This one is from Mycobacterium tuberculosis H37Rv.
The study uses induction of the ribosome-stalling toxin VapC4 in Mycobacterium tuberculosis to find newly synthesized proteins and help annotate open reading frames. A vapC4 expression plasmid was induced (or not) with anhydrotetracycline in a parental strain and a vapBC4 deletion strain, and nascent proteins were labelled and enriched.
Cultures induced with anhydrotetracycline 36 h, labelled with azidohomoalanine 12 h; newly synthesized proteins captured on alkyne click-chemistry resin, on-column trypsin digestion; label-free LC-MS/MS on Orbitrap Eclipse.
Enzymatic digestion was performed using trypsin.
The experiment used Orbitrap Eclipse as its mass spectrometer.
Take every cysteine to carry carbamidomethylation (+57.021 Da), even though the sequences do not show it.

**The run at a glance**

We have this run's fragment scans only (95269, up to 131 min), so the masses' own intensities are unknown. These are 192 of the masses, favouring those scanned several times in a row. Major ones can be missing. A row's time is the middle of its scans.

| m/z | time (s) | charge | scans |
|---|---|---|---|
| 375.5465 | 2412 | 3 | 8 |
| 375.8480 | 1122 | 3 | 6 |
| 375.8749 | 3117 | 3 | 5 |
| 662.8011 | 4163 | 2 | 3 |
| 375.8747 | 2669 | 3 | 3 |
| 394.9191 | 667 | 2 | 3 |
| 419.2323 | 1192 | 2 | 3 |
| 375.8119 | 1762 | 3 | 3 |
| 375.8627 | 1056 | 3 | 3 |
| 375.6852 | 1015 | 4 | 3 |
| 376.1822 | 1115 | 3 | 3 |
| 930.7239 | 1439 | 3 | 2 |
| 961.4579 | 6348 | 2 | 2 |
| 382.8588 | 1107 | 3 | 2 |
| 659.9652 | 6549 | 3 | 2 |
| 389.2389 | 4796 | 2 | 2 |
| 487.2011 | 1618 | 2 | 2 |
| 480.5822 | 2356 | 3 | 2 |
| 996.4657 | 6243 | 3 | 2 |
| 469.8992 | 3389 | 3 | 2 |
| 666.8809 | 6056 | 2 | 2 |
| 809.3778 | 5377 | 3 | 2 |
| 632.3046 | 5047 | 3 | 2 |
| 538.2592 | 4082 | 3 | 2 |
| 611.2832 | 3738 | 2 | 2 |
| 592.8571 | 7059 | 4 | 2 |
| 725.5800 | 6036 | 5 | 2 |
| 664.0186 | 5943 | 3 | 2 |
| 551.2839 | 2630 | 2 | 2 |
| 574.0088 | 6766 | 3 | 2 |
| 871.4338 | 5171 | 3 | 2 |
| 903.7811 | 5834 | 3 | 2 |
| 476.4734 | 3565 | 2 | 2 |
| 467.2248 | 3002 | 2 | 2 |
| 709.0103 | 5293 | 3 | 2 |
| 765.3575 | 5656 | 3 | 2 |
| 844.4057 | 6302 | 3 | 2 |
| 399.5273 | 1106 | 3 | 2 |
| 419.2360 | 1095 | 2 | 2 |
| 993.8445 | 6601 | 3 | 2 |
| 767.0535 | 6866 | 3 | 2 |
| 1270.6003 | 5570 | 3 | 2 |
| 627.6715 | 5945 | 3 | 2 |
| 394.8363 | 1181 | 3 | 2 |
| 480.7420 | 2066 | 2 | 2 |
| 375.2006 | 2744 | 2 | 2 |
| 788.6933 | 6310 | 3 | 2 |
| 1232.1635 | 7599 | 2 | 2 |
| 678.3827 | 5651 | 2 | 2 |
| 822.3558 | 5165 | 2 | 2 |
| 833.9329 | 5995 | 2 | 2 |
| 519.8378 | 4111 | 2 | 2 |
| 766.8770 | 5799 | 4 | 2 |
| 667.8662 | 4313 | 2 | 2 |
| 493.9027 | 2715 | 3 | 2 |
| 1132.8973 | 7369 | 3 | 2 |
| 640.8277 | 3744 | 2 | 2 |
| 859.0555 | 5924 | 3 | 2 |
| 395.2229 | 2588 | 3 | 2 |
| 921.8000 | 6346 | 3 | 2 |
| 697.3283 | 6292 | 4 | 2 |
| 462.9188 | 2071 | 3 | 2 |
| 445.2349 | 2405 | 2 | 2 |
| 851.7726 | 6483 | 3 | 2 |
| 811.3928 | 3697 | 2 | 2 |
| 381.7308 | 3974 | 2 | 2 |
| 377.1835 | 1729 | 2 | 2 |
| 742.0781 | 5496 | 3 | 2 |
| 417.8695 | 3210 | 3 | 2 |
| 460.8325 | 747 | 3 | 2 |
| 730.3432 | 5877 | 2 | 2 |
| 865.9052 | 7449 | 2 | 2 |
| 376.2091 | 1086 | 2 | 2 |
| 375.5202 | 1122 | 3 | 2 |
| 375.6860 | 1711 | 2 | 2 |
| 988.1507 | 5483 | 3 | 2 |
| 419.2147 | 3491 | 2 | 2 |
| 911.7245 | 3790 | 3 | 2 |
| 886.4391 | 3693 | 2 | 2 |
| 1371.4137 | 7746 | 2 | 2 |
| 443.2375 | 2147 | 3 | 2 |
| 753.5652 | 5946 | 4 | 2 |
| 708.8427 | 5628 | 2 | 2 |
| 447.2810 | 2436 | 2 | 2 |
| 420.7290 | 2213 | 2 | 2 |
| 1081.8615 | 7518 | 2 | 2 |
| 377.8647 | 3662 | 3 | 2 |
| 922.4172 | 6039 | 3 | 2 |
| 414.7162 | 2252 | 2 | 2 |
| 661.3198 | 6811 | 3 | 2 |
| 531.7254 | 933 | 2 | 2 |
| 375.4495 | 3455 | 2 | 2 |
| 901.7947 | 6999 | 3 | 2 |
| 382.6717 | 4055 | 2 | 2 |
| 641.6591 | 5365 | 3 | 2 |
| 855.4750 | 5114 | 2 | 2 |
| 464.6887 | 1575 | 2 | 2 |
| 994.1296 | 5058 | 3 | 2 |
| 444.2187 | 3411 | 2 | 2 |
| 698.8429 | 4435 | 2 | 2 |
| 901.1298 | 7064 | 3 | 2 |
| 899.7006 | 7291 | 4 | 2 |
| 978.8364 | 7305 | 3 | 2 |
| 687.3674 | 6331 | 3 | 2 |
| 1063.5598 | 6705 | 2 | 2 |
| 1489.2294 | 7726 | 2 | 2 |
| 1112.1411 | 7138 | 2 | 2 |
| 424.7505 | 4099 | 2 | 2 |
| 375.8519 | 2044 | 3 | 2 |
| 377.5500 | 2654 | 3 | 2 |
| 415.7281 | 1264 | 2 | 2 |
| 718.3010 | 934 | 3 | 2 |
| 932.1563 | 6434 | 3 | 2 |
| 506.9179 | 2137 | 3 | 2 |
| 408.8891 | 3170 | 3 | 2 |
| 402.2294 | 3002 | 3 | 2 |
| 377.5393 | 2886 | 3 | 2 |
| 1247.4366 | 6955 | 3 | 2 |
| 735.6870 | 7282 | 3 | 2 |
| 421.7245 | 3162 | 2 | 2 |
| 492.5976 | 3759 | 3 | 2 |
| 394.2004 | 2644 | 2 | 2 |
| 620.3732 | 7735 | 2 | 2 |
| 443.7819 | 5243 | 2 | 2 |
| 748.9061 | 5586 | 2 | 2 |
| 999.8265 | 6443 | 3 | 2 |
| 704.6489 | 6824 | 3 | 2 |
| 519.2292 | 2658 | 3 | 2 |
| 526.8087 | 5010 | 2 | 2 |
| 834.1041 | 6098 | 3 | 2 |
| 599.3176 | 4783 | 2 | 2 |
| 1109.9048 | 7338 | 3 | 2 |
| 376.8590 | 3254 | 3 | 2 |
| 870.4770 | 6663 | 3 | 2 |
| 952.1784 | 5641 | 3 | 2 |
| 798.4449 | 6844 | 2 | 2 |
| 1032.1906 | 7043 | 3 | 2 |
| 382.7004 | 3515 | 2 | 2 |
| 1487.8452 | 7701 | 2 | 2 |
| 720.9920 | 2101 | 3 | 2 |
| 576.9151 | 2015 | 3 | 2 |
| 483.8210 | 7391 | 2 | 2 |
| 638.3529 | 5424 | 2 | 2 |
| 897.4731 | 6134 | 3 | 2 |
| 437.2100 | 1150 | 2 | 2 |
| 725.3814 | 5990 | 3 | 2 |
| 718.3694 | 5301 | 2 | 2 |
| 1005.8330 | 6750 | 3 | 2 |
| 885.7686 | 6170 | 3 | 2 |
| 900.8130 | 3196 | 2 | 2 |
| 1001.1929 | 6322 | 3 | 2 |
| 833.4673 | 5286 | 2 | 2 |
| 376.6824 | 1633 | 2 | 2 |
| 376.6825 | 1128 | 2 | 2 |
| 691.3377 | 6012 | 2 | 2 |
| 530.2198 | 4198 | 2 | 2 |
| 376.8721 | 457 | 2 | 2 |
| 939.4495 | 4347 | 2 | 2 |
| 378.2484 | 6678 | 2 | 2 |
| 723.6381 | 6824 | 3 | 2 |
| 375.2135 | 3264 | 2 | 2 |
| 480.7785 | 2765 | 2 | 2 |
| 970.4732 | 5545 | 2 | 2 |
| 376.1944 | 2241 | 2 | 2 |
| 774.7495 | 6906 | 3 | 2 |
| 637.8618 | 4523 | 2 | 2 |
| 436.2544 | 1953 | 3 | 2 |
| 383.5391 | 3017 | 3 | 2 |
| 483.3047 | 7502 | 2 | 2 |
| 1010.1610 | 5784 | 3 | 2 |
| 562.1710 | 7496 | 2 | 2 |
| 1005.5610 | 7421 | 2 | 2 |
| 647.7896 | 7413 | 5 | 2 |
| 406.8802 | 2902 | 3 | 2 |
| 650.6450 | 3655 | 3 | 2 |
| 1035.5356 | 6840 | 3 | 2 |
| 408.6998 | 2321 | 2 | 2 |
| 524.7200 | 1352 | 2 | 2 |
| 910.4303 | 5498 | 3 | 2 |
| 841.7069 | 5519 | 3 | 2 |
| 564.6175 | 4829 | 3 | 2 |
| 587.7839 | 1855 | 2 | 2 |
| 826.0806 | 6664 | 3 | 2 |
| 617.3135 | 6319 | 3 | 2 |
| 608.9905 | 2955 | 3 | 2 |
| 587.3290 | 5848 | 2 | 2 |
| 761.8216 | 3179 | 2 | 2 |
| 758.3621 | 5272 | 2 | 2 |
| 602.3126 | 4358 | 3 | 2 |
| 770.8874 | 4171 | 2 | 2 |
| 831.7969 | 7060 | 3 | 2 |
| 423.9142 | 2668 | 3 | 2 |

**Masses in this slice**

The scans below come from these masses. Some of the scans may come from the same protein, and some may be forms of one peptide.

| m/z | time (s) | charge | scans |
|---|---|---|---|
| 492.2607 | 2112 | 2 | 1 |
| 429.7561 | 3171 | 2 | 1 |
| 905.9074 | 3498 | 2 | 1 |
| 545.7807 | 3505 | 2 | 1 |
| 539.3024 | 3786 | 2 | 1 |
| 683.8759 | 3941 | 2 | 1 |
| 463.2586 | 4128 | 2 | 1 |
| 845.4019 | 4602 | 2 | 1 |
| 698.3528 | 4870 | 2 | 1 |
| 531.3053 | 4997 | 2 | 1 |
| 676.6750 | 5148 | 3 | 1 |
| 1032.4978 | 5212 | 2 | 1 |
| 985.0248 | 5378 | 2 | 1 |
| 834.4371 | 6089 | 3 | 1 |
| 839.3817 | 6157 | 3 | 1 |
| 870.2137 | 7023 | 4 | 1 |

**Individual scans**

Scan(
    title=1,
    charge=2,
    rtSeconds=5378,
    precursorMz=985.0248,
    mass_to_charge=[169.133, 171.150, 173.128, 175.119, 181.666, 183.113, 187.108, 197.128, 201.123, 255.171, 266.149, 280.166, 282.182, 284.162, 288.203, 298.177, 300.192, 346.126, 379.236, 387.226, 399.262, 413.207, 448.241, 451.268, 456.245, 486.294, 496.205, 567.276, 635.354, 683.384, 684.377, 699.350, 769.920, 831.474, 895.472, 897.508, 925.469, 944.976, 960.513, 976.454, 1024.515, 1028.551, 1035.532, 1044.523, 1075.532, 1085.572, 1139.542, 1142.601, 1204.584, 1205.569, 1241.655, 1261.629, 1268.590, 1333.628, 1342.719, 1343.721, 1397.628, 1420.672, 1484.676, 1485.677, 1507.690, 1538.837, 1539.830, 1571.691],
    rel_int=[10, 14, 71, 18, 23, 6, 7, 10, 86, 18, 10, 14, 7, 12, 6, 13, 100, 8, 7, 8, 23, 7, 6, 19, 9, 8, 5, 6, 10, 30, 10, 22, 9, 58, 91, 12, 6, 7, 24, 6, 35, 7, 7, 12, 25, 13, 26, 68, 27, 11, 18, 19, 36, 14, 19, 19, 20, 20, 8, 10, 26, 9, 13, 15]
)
First choice: VTTEPVTVGGMTLPAGSPVR
Conf.: 0.99
Source protein: Cytochrome P450 143 (cyp143, P9WPL3)
Peak annotations: 173.128 is a(2) | 175.119 is y(1) | 183.113 is b(2)-H2O | 201.123 is b(2) | 280.166 is internal PVT-H2O | 282.182 is internal LPA | 284.162 is b(3)-H2O | 298.177 is internal PVT | 300.192 is internal VTV | 413.207 is b(4)-H2O | 683.384 is y(7) | 769.920 is y(16)++ | 897.508 is y(9) | 1028.551 is y(10) | 1085.572 is y(11) | 1142.601 is y(12) | 1241.655 is y(13) | 1342.719 is y(14) | 1343.721 is y(14) isotope | 1538.837 is y(16) | 1539.830 is y(16) isotope

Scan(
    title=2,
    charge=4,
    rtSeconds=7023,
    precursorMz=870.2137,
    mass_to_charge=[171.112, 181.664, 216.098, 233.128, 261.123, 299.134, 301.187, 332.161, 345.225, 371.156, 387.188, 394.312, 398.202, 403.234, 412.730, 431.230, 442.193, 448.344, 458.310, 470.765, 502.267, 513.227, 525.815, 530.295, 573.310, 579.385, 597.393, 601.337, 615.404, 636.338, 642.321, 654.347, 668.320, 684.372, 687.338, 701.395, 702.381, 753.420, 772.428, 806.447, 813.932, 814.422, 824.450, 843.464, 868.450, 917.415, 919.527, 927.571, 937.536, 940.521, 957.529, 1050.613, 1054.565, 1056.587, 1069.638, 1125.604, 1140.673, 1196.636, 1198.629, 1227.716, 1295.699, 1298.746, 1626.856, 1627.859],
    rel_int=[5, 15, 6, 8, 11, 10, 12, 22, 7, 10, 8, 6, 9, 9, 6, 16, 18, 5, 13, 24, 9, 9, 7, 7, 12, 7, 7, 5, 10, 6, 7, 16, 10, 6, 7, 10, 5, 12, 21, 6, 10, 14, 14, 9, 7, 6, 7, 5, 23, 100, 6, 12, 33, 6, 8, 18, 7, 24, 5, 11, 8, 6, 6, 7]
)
First choice: LGSEPAVVALIAEGESQTVPYAVAANPAAQDLGIR
Conf.: 0.99
Source protein: Alanine--tRNA ligase (alaS, P9WFW7)
Peak annotations: 171.112 is b(2) | 216.098 is internal SQ | 233.128 is internal PY-CO | 261.123 is internal PY | 332.161 is internal PYA | 345.225 is y(3) | 371.156 is internal GSEP | 387.188 is b(4) | 431.230 is internal VPYA | 458.310 is y(4) | 470.765 is y(9)++ | 502.267 is internal PYAVA | 636.338 is b(7)-H2O | 654.347 is b(7) | 684.372 is y(6)-NH3 | 701.395 is y(6) | 753.420 is b(8) | 772.428 is y(7) | 806.447 is b(9)-H2O | 813.932 is y(16)++ | 824.450 is b(9) | 843.464 is y(8) | 919.527 is b(10)-H2O | 937.536 is b(10) | 940.521 is y(9) | 1050.613 is b(11) | 1054.565 is y(10) | 1125.604 is y(11) | 1196.636 is y(12) | 1295.699 is y(13) | 1626.856 is y(16) | 1627.859 is y(16) isotope

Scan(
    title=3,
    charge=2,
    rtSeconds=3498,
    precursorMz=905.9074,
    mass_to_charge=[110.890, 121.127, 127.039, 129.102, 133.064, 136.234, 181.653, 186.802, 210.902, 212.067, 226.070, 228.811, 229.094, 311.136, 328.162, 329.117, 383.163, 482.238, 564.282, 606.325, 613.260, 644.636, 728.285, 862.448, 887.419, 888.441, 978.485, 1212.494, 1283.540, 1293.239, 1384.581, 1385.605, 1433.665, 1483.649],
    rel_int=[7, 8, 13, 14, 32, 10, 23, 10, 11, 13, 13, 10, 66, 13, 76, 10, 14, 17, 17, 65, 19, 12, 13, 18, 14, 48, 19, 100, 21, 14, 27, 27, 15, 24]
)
First choice: NNVVTAPCAGVDAGHVDD
Conf.: 0.90
Source protein: Probable integral membrane protein (Rv2113, O33248)
Peak annotations: 212.067 is b(2)-NH3 | 229.094 is b(2) | 311.136 is b(3)-NH3 | 328.162 is b(3) | 613.260 is y(6) | 728.285 is y(7) | 1212.494 is y(12) | 1283.540 is y(13) | 1384.581 is y(14) | 1483.649 is y(15)

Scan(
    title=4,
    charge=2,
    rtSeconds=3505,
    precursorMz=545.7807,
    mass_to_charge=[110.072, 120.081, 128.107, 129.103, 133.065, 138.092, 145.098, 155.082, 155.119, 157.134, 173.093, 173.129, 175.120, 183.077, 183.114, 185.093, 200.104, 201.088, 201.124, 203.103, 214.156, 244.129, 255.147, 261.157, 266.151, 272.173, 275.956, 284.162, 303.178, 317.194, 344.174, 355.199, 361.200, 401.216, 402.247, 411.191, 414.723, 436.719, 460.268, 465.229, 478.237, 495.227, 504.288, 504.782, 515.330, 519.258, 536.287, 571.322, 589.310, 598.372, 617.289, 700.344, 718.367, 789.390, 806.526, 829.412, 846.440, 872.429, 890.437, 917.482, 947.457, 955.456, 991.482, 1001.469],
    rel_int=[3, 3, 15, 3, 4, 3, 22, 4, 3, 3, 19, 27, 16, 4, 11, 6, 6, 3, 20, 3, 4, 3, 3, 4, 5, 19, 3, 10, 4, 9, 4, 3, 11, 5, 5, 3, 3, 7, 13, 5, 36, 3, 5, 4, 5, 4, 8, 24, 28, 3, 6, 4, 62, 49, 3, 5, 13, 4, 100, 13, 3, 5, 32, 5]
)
First choice: VTTAEEVWR
Conf.: 0.99
Source protein: O-acetylserine sulfhydrylase (cysK1, P9WP55)
Peak annotations: 173.129 is a(2) | 175.120 is y(1) | 183.077 is internal AE-H2O | 183.114 is b(2)-H2O | 185.093 is internal TT-H2O | 201.088 is internal AE | 201.124 is b(2) | 203.103 is internal TT | 284.162 is b(3)-H2O | 344.174 is y(2)-NH3 | 355.199 is b(4)-H2O | 361.200 is y(2) | 436.719 is y(7)-H2O++ | 460.268 is y(3) | 589.310 is y(4) | 700.344 is y(5)-H2O | 789.390 is y(6) | 872.429 is y(7)-H2O | 890.437 is y(7) | 991.482 is y(8)
Another precursor seems to contribute: TAAQFGIEPR [z=2] - 173.093 is b(2) | 244.129 is b(3) | 272.173 is y(2) | 401.216 is y(3) | 519.258 is b(5) | 571.322 is y(5) | 917.482 is y(8)

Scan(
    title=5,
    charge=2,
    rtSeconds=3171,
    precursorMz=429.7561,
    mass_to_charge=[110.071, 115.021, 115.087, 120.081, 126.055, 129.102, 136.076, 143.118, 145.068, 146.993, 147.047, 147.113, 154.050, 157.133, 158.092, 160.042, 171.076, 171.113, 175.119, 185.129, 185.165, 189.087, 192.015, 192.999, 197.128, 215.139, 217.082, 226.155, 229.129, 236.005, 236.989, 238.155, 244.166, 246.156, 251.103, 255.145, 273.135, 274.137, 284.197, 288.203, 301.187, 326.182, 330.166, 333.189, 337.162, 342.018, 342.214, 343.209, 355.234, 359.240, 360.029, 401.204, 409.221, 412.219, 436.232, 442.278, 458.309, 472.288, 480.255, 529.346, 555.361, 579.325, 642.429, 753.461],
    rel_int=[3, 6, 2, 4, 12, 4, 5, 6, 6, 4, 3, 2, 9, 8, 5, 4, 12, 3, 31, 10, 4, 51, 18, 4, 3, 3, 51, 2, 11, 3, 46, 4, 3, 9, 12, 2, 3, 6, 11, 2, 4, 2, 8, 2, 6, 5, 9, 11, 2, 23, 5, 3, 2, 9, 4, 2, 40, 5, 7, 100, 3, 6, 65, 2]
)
First choice: SEIAVIAR
Conf.: 0.99
Source protein: Alanine--tRNA ligase (alaS, P9WFW7)
Peak annotations: 143.118 is internal AV-CO | 157.133 is internal IA-CO | 158.092 is y(1)-NH3 | 171.113 is internal AV | 175.119 is y(1) | 185.129 is internal IA | 189.087 is a(2) | 217.082 is b(2) | 229.129 is y(2)-NH3 | 246.156 is y(2) | 284.197 is internal IAV | 330.166 is b(3) | 342.214 is y(3)-NH3 | 355.234 is internal AVIA | 359.240 is y(3) | 401.204 is b(4) | 458.309 is y(4) | 529.346 is y(5) | 642.429 is y(6) | 753.461 is y(7)-H2O
Another precursor seems to contribute: AQHVPAELVPAR [z=3] - 337.162 is b(3) | 343.209 is y(3) | 436.232 is b(4) | 442.278 is y(4) | 555.361 is y(5)

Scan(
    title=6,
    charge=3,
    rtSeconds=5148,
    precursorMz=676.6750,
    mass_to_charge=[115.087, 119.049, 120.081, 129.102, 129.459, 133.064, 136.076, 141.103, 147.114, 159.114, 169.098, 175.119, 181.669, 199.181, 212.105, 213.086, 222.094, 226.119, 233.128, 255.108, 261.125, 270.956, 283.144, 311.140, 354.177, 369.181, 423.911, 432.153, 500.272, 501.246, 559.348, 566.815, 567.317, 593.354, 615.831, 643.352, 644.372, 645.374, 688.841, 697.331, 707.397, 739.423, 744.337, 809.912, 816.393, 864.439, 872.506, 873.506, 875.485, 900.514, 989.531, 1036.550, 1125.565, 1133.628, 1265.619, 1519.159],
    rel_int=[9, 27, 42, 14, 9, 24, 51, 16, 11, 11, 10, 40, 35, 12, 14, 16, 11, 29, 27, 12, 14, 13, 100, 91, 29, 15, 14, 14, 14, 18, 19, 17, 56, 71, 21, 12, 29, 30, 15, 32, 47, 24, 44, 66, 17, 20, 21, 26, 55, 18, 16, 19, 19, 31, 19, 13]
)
First choice: YFVPQQFENPANPAIHR
Conf.: 0.99
Source protein: O-acetylserine sulfhydrylase (cysK1, P9WP55)
Peak annotations: 120.081 is imm F | 136.076 is imm Y | 141.103 is internal PA-CO | 169.098 is internal PA | 175.119 is y(1) | 212.105 is internal NP | 226.119 is internal PQ | 283.144 is a(2) | 311.140 is b(2) | 354.177 is internal PQQ | 501.246 is internal PQQF | 593.354 is y(5) | 688.841 is y(12)-NH3++ | 707.397 is y(6) | 744.337 is internal PQQFEN | 809.912 is y(14)++ | 875.485 is y(8) | 989.531 is y(9)

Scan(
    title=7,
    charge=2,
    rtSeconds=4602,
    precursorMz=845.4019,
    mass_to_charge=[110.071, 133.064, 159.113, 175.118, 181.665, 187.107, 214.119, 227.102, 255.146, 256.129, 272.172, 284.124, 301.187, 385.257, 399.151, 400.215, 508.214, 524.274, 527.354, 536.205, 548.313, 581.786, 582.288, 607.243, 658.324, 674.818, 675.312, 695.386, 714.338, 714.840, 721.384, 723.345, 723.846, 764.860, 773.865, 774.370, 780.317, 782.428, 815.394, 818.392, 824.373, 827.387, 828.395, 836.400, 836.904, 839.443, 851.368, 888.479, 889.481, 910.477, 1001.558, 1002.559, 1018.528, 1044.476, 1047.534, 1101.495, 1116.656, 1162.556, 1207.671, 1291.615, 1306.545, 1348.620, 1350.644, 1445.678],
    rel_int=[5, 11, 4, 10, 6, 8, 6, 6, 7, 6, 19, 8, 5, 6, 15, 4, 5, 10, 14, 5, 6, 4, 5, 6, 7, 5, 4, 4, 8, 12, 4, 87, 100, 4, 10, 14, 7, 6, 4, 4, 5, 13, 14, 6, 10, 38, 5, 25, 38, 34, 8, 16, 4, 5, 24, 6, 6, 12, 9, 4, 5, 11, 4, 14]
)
First choice: [Acetyl]-TTPGEDHAGSFYLPR
Conf.: 0.90
Source protein: Cytochrome P450 143 (cyp143, P9WPL3)
Peak annotations: 110.071 is imm H | 175.118 is y(1) | 227.102 is b(2)-H2O | 255.146 is y(2)-NH3 | 256.129 is internal TPG | 272.172 is y(2) | 284.124 is internal PGE | 385.257 is y(3) | 399.151 is internal PGED | 524.274 is y(9)++ | 548.313 is y(4) | 581.786 is y(10)++ | 582.288 is y(10)++ isotope | 607.243 is internal PGEDHA | 674.818 is y(12)++ | 695.386 is y(5) | 714.338 is y(13)-H2O++ | 714.840 is y(13)-NH3++ | 723.345 is y(13)++ | 723.846 is y(13)++ isotope | 764.860 is y(14)-H2O++ | 773.865 is y(14)++ | 774.370 is y(14)++ isotope | 780.317 is b(7) | 782.428 is y(6) | 836.400 is prec-H2O++ | 836.904 is prec-H2O++ isotope | 839.443 is y(7) | 851.368 is b(8) | 910.477 is y(8) | 1047.534 is y(9) | 1162.556 is y(10) | 1291.615 is y(11) | 1348.620 is y(12) | 1445.678 is y(13)

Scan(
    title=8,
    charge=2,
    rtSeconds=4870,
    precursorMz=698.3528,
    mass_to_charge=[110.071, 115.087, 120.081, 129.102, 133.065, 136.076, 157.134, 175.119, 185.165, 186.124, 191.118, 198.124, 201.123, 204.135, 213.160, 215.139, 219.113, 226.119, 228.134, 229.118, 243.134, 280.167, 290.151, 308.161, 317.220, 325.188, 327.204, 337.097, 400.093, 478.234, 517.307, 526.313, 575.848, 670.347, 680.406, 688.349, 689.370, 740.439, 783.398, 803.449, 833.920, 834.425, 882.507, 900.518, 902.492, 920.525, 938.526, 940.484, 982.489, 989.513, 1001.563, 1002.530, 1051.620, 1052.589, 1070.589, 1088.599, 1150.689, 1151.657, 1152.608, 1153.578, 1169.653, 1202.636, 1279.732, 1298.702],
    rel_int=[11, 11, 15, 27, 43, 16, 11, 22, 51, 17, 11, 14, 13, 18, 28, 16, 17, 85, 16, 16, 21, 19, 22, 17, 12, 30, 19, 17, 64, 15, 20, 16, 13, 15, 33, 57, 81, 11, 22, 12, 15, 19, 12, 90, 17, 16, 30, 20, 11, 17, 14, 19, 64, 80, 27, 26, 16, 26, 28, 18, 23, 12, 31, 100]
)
First choice: LEYSTLPMAVDR as its M+1 isotope
Conf.: 0.75
Source protein: Cytochrome P450 143 (cyp143, P9WPL3), if the peptide is right
Peak annotations: 136.076 is imm Y | 175.119 is y(1) | 215.139 is a(2) | 243.134 is b(2) | 290.151 is y(2) | 670.347 is y(6)-H2O | 688.349 is y(6) | 902.492 is y(8) | 989.513 is y(9)

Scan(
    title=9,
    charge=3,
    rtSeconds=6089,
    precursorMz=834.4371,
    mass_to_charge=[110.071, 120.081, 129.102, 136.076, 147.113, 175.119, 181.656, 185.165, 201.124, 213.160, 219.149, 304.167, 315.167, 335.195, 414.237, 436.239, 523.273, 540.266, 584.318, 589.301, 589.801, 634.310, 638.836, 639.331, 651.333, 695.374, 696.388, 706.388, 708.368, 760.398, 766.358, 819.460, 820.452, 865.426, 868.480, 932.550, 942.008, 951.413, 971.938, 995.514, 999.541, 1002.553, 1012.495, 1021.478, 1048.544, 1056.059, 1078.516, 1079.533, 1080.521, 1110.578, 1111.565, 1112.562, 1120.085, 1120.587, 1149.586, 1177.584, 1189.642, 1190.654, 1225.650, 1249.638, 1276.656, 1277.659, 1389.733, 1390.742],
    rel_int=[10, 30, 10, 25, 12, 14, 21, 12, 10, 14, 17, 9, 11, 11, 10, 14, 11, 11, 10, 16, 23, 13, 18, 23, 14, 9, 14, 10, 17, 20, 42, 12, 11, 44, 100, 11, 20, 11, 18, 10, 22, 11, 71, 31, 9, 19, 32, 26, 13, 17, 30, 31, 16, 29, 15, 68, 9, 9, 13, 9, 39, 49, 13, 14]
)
First choice: VYGANNFPASVLSAVGVDRPPSQR
Conf.: 0.90
Source protein: Probable FEIII-dicitrate-binding periplasmic lipoprotein FecB (fecB, O53291)
Peak annotations: 120.081 is imm F | 136.076 is imm Y | 175.119 is y(1) | 315.167 is internal SAVG | 584.318 is y(5) | 766.358 is b(7) | 868.480 is y(17)++ | 942.008 is y(18)++ | 1021.478 is b(10) | 1056.059 is y(20)++ | 1111.565 is y(22)-NH3++ | 1120.085 is y(22)++ | 1120.587 is y(22)++ isotope
Another precursor seems to contribute: AAVSELHPDSAVVLVFVDQSTTSK [z=3] - 147.113 is y(1) | 335.195 is y(3) | 436.239 is y(4) | 523.273 is y(5) | 651.333 is y(6) | 708.368 is b(7) | 865.426 is y(8) | 1012.495 is y(9) | 1078.516 is b(11) | 1177.584 is b(12) | 1276.656 is b(13)

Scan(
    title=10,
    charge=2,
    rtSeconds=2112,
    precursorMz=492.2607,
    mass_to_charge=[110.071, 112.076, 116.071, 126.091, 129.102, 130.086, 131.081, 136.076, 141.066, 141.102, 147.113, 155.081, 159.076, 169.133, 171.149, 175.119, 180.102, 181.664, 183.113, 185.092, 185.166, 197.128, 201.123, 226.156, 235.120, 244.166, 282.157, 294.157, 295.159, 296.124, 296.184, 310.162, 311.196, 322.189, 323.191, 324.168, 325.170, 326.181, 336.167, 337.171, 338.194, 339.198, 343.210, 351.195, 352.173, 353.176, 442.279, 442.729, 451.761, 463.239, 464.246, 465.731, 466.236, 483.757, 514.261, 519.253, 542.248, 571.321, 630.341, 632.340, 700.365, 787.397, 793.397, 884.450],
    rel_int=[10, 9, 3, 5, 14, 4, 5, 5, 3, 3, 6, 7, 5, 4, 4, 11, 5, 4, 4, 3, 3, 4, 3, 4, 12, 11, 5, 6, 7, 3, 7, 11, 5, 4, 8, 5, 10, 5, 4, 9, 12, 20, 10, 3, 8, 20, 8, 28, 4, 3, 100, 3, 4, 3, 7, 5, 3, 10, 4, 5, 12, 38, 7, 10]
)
First choice: VPSEEVPAR
Conf.: 0.99
Source protein: Alanine--tRNA ligase (alaS, P9WFW7)
Peak annotations: 169.133 is a(2) | 175.119 is y(1) | 197.128 is b(2) | 326.181 is y(3)-NH3 | 343.210 is y(3) | 442.279 is y(4) | 442.729 is y(8)++ | 542.248 is b(5) | 571.321 is y(5) | 700.365 is y(6) | 787.397 is y(7) | 884.450 is y(8)

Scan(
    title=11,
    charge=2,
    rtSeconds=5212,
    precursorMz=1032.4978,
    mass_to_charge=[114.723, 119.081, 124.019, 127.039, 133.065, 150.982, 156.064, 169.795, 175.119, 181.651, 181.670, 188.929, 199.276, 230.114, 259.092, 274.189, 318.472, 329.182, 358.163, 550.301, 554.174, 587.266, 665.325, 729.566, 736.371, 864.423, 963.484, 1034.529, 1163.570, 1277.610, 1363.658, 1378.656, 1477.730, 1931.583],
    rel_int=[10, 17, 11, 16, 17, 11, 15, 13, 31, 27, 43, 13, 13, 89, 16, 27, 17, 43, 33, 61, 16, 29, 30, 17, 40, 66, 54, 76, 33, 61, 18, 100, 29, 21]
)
First choice: TQVEEVTNEAVQADFEVR
Conf.: 0.99
Source protein: Alanine--tRNA ligase (alaS, P9WFW7)
Peak annotations: 175.119 is y(1) | 230.114 is b(2) | 259.092 is internal EE | 274.189 is y(2) | 329.182 is b(3) | 358.163 is internal VEE | 550.301 is y(4) | 587.266 is b(5) | 665.325 is y(5) | 736.371 is y(6) | 864.423 is y(7) | 963.484 is y(8) | 1034.529 is y(9) | 1163.570 is y(10) | 1277.610 is y(11) | 1378.656 is y(12) | 1477.730 is y(13)

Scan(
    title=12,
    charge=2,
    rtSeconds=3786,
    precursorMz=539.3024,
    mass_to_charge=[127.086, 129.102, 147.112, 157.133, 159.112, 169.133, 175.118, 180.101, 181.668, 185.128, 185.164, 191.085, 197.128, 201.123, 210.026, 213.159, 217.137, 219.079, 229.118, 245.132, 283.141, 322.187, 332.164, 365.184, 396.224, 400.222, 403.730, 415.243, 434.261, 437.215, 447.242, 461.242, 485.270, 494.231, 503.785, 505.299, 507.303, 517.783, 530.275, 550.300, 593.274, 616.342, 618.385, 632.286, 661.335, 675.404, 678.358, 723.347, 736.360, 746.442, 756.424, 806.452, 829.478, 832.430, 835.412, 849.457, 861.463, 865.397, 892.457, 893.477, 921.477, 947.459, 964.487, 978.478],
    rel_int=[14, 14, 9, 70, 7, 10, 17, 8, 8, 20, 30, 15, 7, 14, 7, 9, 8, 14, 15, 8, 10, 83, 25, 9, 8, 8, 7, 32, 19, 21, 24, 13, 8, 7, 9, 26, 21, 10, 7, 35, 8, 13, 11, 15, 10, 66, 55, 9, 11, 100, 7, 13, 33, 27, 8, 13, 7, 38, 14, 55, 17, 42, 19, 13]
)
First choice: ALM[Oxidation]AGLASSLK
Conf.: 0.99
Source protein: Alanine--tRNA ligase (alaS, P9WFW7)
Peak annotations: 129.102 is y(1)-H2O | 147.112 is y(1) | 157.133 is a(2) | 185.128 is b(2) | 332.164 is b(3) | 396.224 is b(5)-CH4SO | 415.243 is y(9)-CH4SO++ | 434.261 is y(4) | 447.242 is y(9)++ | 503.785 is y(10)++ | 505.299 is y(5) | 507.303 is prec-CH4SO++ | 618.385 is y(6) | 675.404 is y(7) | 746.442 is y(8) | 829.478 is y(9)-CH4SO | 893.477 is y(9)

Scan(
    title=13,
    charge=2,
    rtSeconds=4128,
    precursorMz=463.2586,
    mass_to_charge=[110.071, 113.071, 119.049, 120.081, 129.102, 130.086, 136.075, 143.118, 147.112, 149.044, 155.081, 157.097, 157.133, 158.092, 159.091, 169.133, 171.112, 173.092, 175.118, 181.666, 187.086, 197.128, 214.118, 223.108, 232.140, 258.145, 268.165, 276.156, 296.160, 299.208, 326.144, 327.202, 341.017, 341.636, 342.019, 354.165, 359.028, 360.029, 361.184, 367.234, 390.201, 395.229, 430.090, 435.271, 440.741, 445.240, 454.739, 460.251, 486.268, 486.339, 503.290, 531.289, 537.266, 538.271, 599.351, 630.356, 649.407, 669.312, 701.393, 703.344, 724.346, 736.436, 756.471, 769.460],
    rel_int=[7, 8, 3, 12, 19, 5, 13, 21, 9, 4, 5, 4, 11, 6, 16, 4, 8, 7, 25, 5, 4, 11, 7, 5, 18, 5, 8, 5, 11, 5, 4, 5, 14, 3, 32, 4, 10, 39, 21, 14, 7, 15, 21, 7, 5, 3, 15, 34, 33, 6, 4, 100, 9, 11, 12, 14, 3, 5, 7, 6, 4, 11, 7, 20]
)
First choice: [Gln->pyro-Glu]-QLAVAVEGR
Conf.: 0.99
Source protein: Alanine--tRNA ligase (alaS, P9WFW7)
Peak annotations: 158.092 is y(1)-NH3 | 175.118 is y(1) | 197.128 is a(2) | 232.140 is y(2) | 268.165 is a(3) | 296.160 is b(3) | 361.184 is y(3) | 367.234 is a(4) | 395.229 is b(4) | 460.251 is y(4) | 531.289 is y(5) | 630.356 is y(6) | 701.393 is y(7)
Another precursor seems to contribute: GVGLIPVDR [z=2] - 157.097 is b(2) | 214.118 is b(3) | 327.202 is b(4) | 486.268 is y(4) | 599.351 is y(5) | 769.460 is y(7)

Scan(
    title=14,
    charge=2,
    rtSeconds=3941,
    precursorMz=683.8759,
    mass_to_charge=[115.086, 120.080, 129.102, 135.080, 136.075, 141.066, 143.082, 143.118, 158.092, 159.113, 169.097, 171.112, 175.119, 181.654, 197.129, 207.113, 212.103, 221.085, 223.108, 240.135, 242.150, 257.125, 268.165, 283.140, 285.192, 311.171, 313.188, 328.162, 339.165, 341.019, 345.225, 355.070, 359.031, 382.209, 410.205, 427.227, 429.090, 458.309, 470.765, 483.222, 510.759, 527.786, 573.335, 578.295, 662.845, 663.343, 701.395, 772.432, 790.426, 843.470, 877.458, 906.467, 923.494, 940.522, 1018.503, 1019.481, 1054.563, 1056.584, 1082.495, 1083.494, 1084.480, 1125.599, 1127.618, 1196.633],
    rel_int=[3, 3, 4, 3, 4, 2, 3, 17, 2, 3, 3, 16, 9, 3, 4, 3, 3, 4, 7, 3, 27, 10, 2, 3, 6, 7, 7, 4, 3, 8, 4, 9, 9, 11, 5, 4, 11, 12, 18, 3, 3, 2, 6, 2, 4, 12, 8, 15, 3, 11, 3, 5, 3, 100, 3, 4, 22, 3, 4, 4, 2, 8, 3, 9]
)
Relative to scan 2, this peptide measures about 2111.09 Da lighter. Recurring here: that scan's y(6), y(7), y(8), y(9), y(9)++, y(10), y(11) and y(12).
First choice: AVAANPAAQDLGIR
Conf.: 0.99
Source protein: Alanine--tRNA ligase (alaS, P9WFW7)
Peak annotations: 115.086 is internal AA-CO | 143.082 is internal AA | 143.118 is a(2) | 158.092 is y(1)-NH3 | 169.097 is internal PA | 171.112 is b(2) | 175.119 is y(1) | 212.103 is internal NP | 240.135 is internal PAA | 242.150 is b(3) | 257.125 is internal AAN | 283.140 is internal ANP | 285.192 is a(4) | 313.188 is b(4) | 345.225 is y(3) | 410.205 is b(5)-NH3 | 427.227 is b(5) | 458.309 is y(4) | 470.765 is y(9)++ | 483.222 is internal PAAQD | 527.786 is y(10)++ | 573.335 is y(5) | 578.295 is b(7)-NH3 | 701.395 is y(6) | 772.432 is y(7) | 843.470 is y(8) | 923.494 is y(9)-NH3 | 940.522 is y(9) | 1054.563 is y(10) | 1125.599 is y(11) | 1196.633 is y(12)

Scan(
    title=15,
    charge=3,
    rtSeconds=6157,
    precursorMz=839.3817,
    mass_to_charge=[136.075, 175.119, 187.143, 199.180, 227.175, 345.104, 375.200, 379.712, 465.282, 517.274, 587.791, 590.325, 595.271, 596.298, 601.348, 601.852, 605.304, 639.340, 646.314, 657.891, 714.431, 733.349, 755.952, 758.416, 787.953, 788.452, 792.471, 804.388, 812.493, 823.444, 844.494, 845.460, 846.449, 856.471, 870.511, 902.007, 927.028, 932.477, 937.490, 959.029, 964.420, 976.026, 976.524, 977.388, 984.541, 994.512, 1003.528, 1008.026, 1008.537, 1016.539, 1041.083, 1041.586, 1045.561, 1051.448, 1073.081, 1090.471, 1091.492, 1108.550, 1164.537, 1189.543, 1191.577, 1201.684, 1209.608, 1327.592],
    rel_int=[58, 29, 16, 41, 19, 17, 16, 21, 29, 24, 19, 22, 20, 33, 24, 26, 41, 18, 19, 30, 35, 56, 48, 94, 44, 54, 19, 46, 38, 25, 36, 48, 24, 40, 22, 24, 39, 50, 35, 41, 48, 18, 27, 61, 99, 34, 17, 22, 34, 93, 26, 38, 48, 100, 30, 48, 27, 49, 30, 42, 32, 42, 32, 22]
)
First choice: SPDFSAADADIVYLSCASEAAAER
Conf.: 0.99
Source protein: Probable FEIII-dicitrate-binding periplasmic lipoprotein FecB (fecB, O53291)
Peak annotations: 136.075 is imm Y | 175.119 is y(1) | 375.200 is y(3) | 517.274 is y(5) | 646.314 is y(6) | 733.349 is y(7) | 804.388 is y(8) | 964.420 is y(9) | 977.388 is b(10) | 1051.448 is y(10) | 1090.471 is b(11) | 1164.537 is y(11) | 1189.543 is b(12) | 1327.592 is y(12)

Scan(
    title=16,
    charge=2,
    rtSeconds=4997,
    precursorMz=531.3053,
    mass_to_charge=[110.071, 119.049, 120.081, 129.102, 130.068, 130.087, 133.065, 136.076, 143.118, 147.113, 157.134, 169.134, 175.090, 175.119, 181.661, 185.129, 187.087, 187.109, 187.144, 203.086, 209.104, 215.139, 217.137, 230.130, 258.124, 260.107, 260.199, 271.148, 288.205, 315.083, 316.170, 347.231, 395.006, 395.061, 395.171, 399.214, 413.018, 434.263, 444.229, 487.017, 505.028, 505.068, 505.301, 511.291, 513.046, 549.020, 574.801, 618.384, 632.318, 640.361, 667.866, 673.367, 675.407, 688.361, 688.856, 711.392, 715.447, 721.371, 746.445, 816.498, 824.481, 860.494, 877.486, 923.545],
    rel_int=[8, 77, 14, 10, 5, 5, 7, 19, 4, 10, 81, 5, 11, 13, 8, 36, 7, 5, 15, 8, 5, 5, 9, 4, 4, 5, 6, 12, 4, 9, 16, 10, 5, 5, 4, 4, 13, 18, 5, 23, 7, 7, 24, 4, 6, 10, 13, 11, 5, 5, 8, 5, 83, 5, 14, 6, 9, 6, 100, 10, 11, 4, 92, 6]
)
Compared with scan 12, the neutral mass is about 15.99 Da lighter. Recurring here: that scan's b(2), y(1), y(4), y(5), y(6), y(7) and y(8). Moved by the same mass: scan 12's b(3) to 316.170, y(9) to 877.486.
First choice: ALMAGLASSLK
Conf.: 0.99
Source protein: Alanine--tRNA ligase (alaS, P9WFW7)
Peak annotations: 129.102 is y(1)-H2O | 130.087 is y(1)-NH3 | 147.113 is y(1) | 157.134 is a(2) | 175.090 is internal MA-CO | 185.129 is b(2) | 203.086 is internal MA | 260.107 is internal MAG | 260.199 is y(2) | 316.170 is b(3) | 347.231 is y(3) | 434.263 is y(4) | 444.229 is b(5) | 505.301 is y(5) | 618.384 is y(6) | 675.407 is y(7) | 746.445 is y(8) | 877.486 is y(9)

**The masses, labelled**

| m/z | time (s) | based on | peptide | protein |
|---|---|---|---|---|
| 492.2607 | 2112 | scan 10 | VPSEEVPAR | alaS |
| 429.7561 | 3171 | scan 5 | SEIAVIAR | alaS |
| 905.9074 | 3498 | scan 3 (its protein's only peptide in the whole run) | NNVVTAPCAGVDAGHVDD | Probable integral membrane protein (O33248) (rests on one peptide) |
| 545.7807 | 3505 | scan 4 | VTTAEEVWR | cysK1 |
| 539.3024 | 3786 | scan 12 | ALM[Oxidation]AGLASSLK | alaS |
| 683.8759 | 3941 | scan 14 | AVAANPAAQDLGIR | alaS |
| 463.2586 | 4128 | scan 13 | [Gln->pyro-Glu]-QLAVAVEGR | alaS |
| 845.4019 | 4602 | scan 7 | [Acetyl]-TTPGEDHAGSFYLPR | cyp143 |
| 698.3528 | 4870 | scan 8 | LEYSTLPMAVDR as its M+1 isotope (uncertain) | cyp143, if the peptide is right |
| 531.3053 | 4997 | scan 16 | ALMAGLASSLK | alaS |
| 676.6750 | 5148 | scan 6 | YFVPQQFENPANPAIHR | cysK1 |
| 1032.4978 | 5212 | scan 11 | TQVEEVTNEAVQADFEVR | alaS |
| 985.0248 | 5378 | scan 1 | VTTEPVTVGGMTLPAGSPVR | cyp143 |
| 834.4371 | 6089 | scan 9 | VYGANNFPASVLSAVGVDRPPSQR | fecB |
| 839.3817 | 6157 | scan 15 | SPDFSAADADIVYLSCASEAAAER | fecB |
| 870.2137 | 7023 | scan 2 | LGSEPAVVALIAEGESQTVPYAVAANPAAQDLGIR | alaS |

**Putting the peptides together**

- Scans 1 and 7: 2 peptides of Cytochrome P450 143 (cyp143, P9WPL3). These scans cover residues 2-16 and 285-304 of its 393 residues. Scan 8 may belong here too.
- Scans 2, 5, 10, 11, 12, 13, 14 and 16: 7 peptides of Alanine--tRNA ligase (alaS, P9WFW7). These scans cover residues 630-647, 733-752, 819-853, 860-868 and 895-902 of its 904 residues.
- Scans 4 and 6: 2 peptides of O-acetylserine sulfhydrylase (cysK1, P9WP55). These scans cover residues 139-164 of its 310 residues.
- Scans 9 and 15: 2 peptides of Probable FEIII-dicitrate-binding periplasmic lipoprotein FecB (fecB, O53291). These scans cover residues 241-264 and 283-306 of its 359 residues.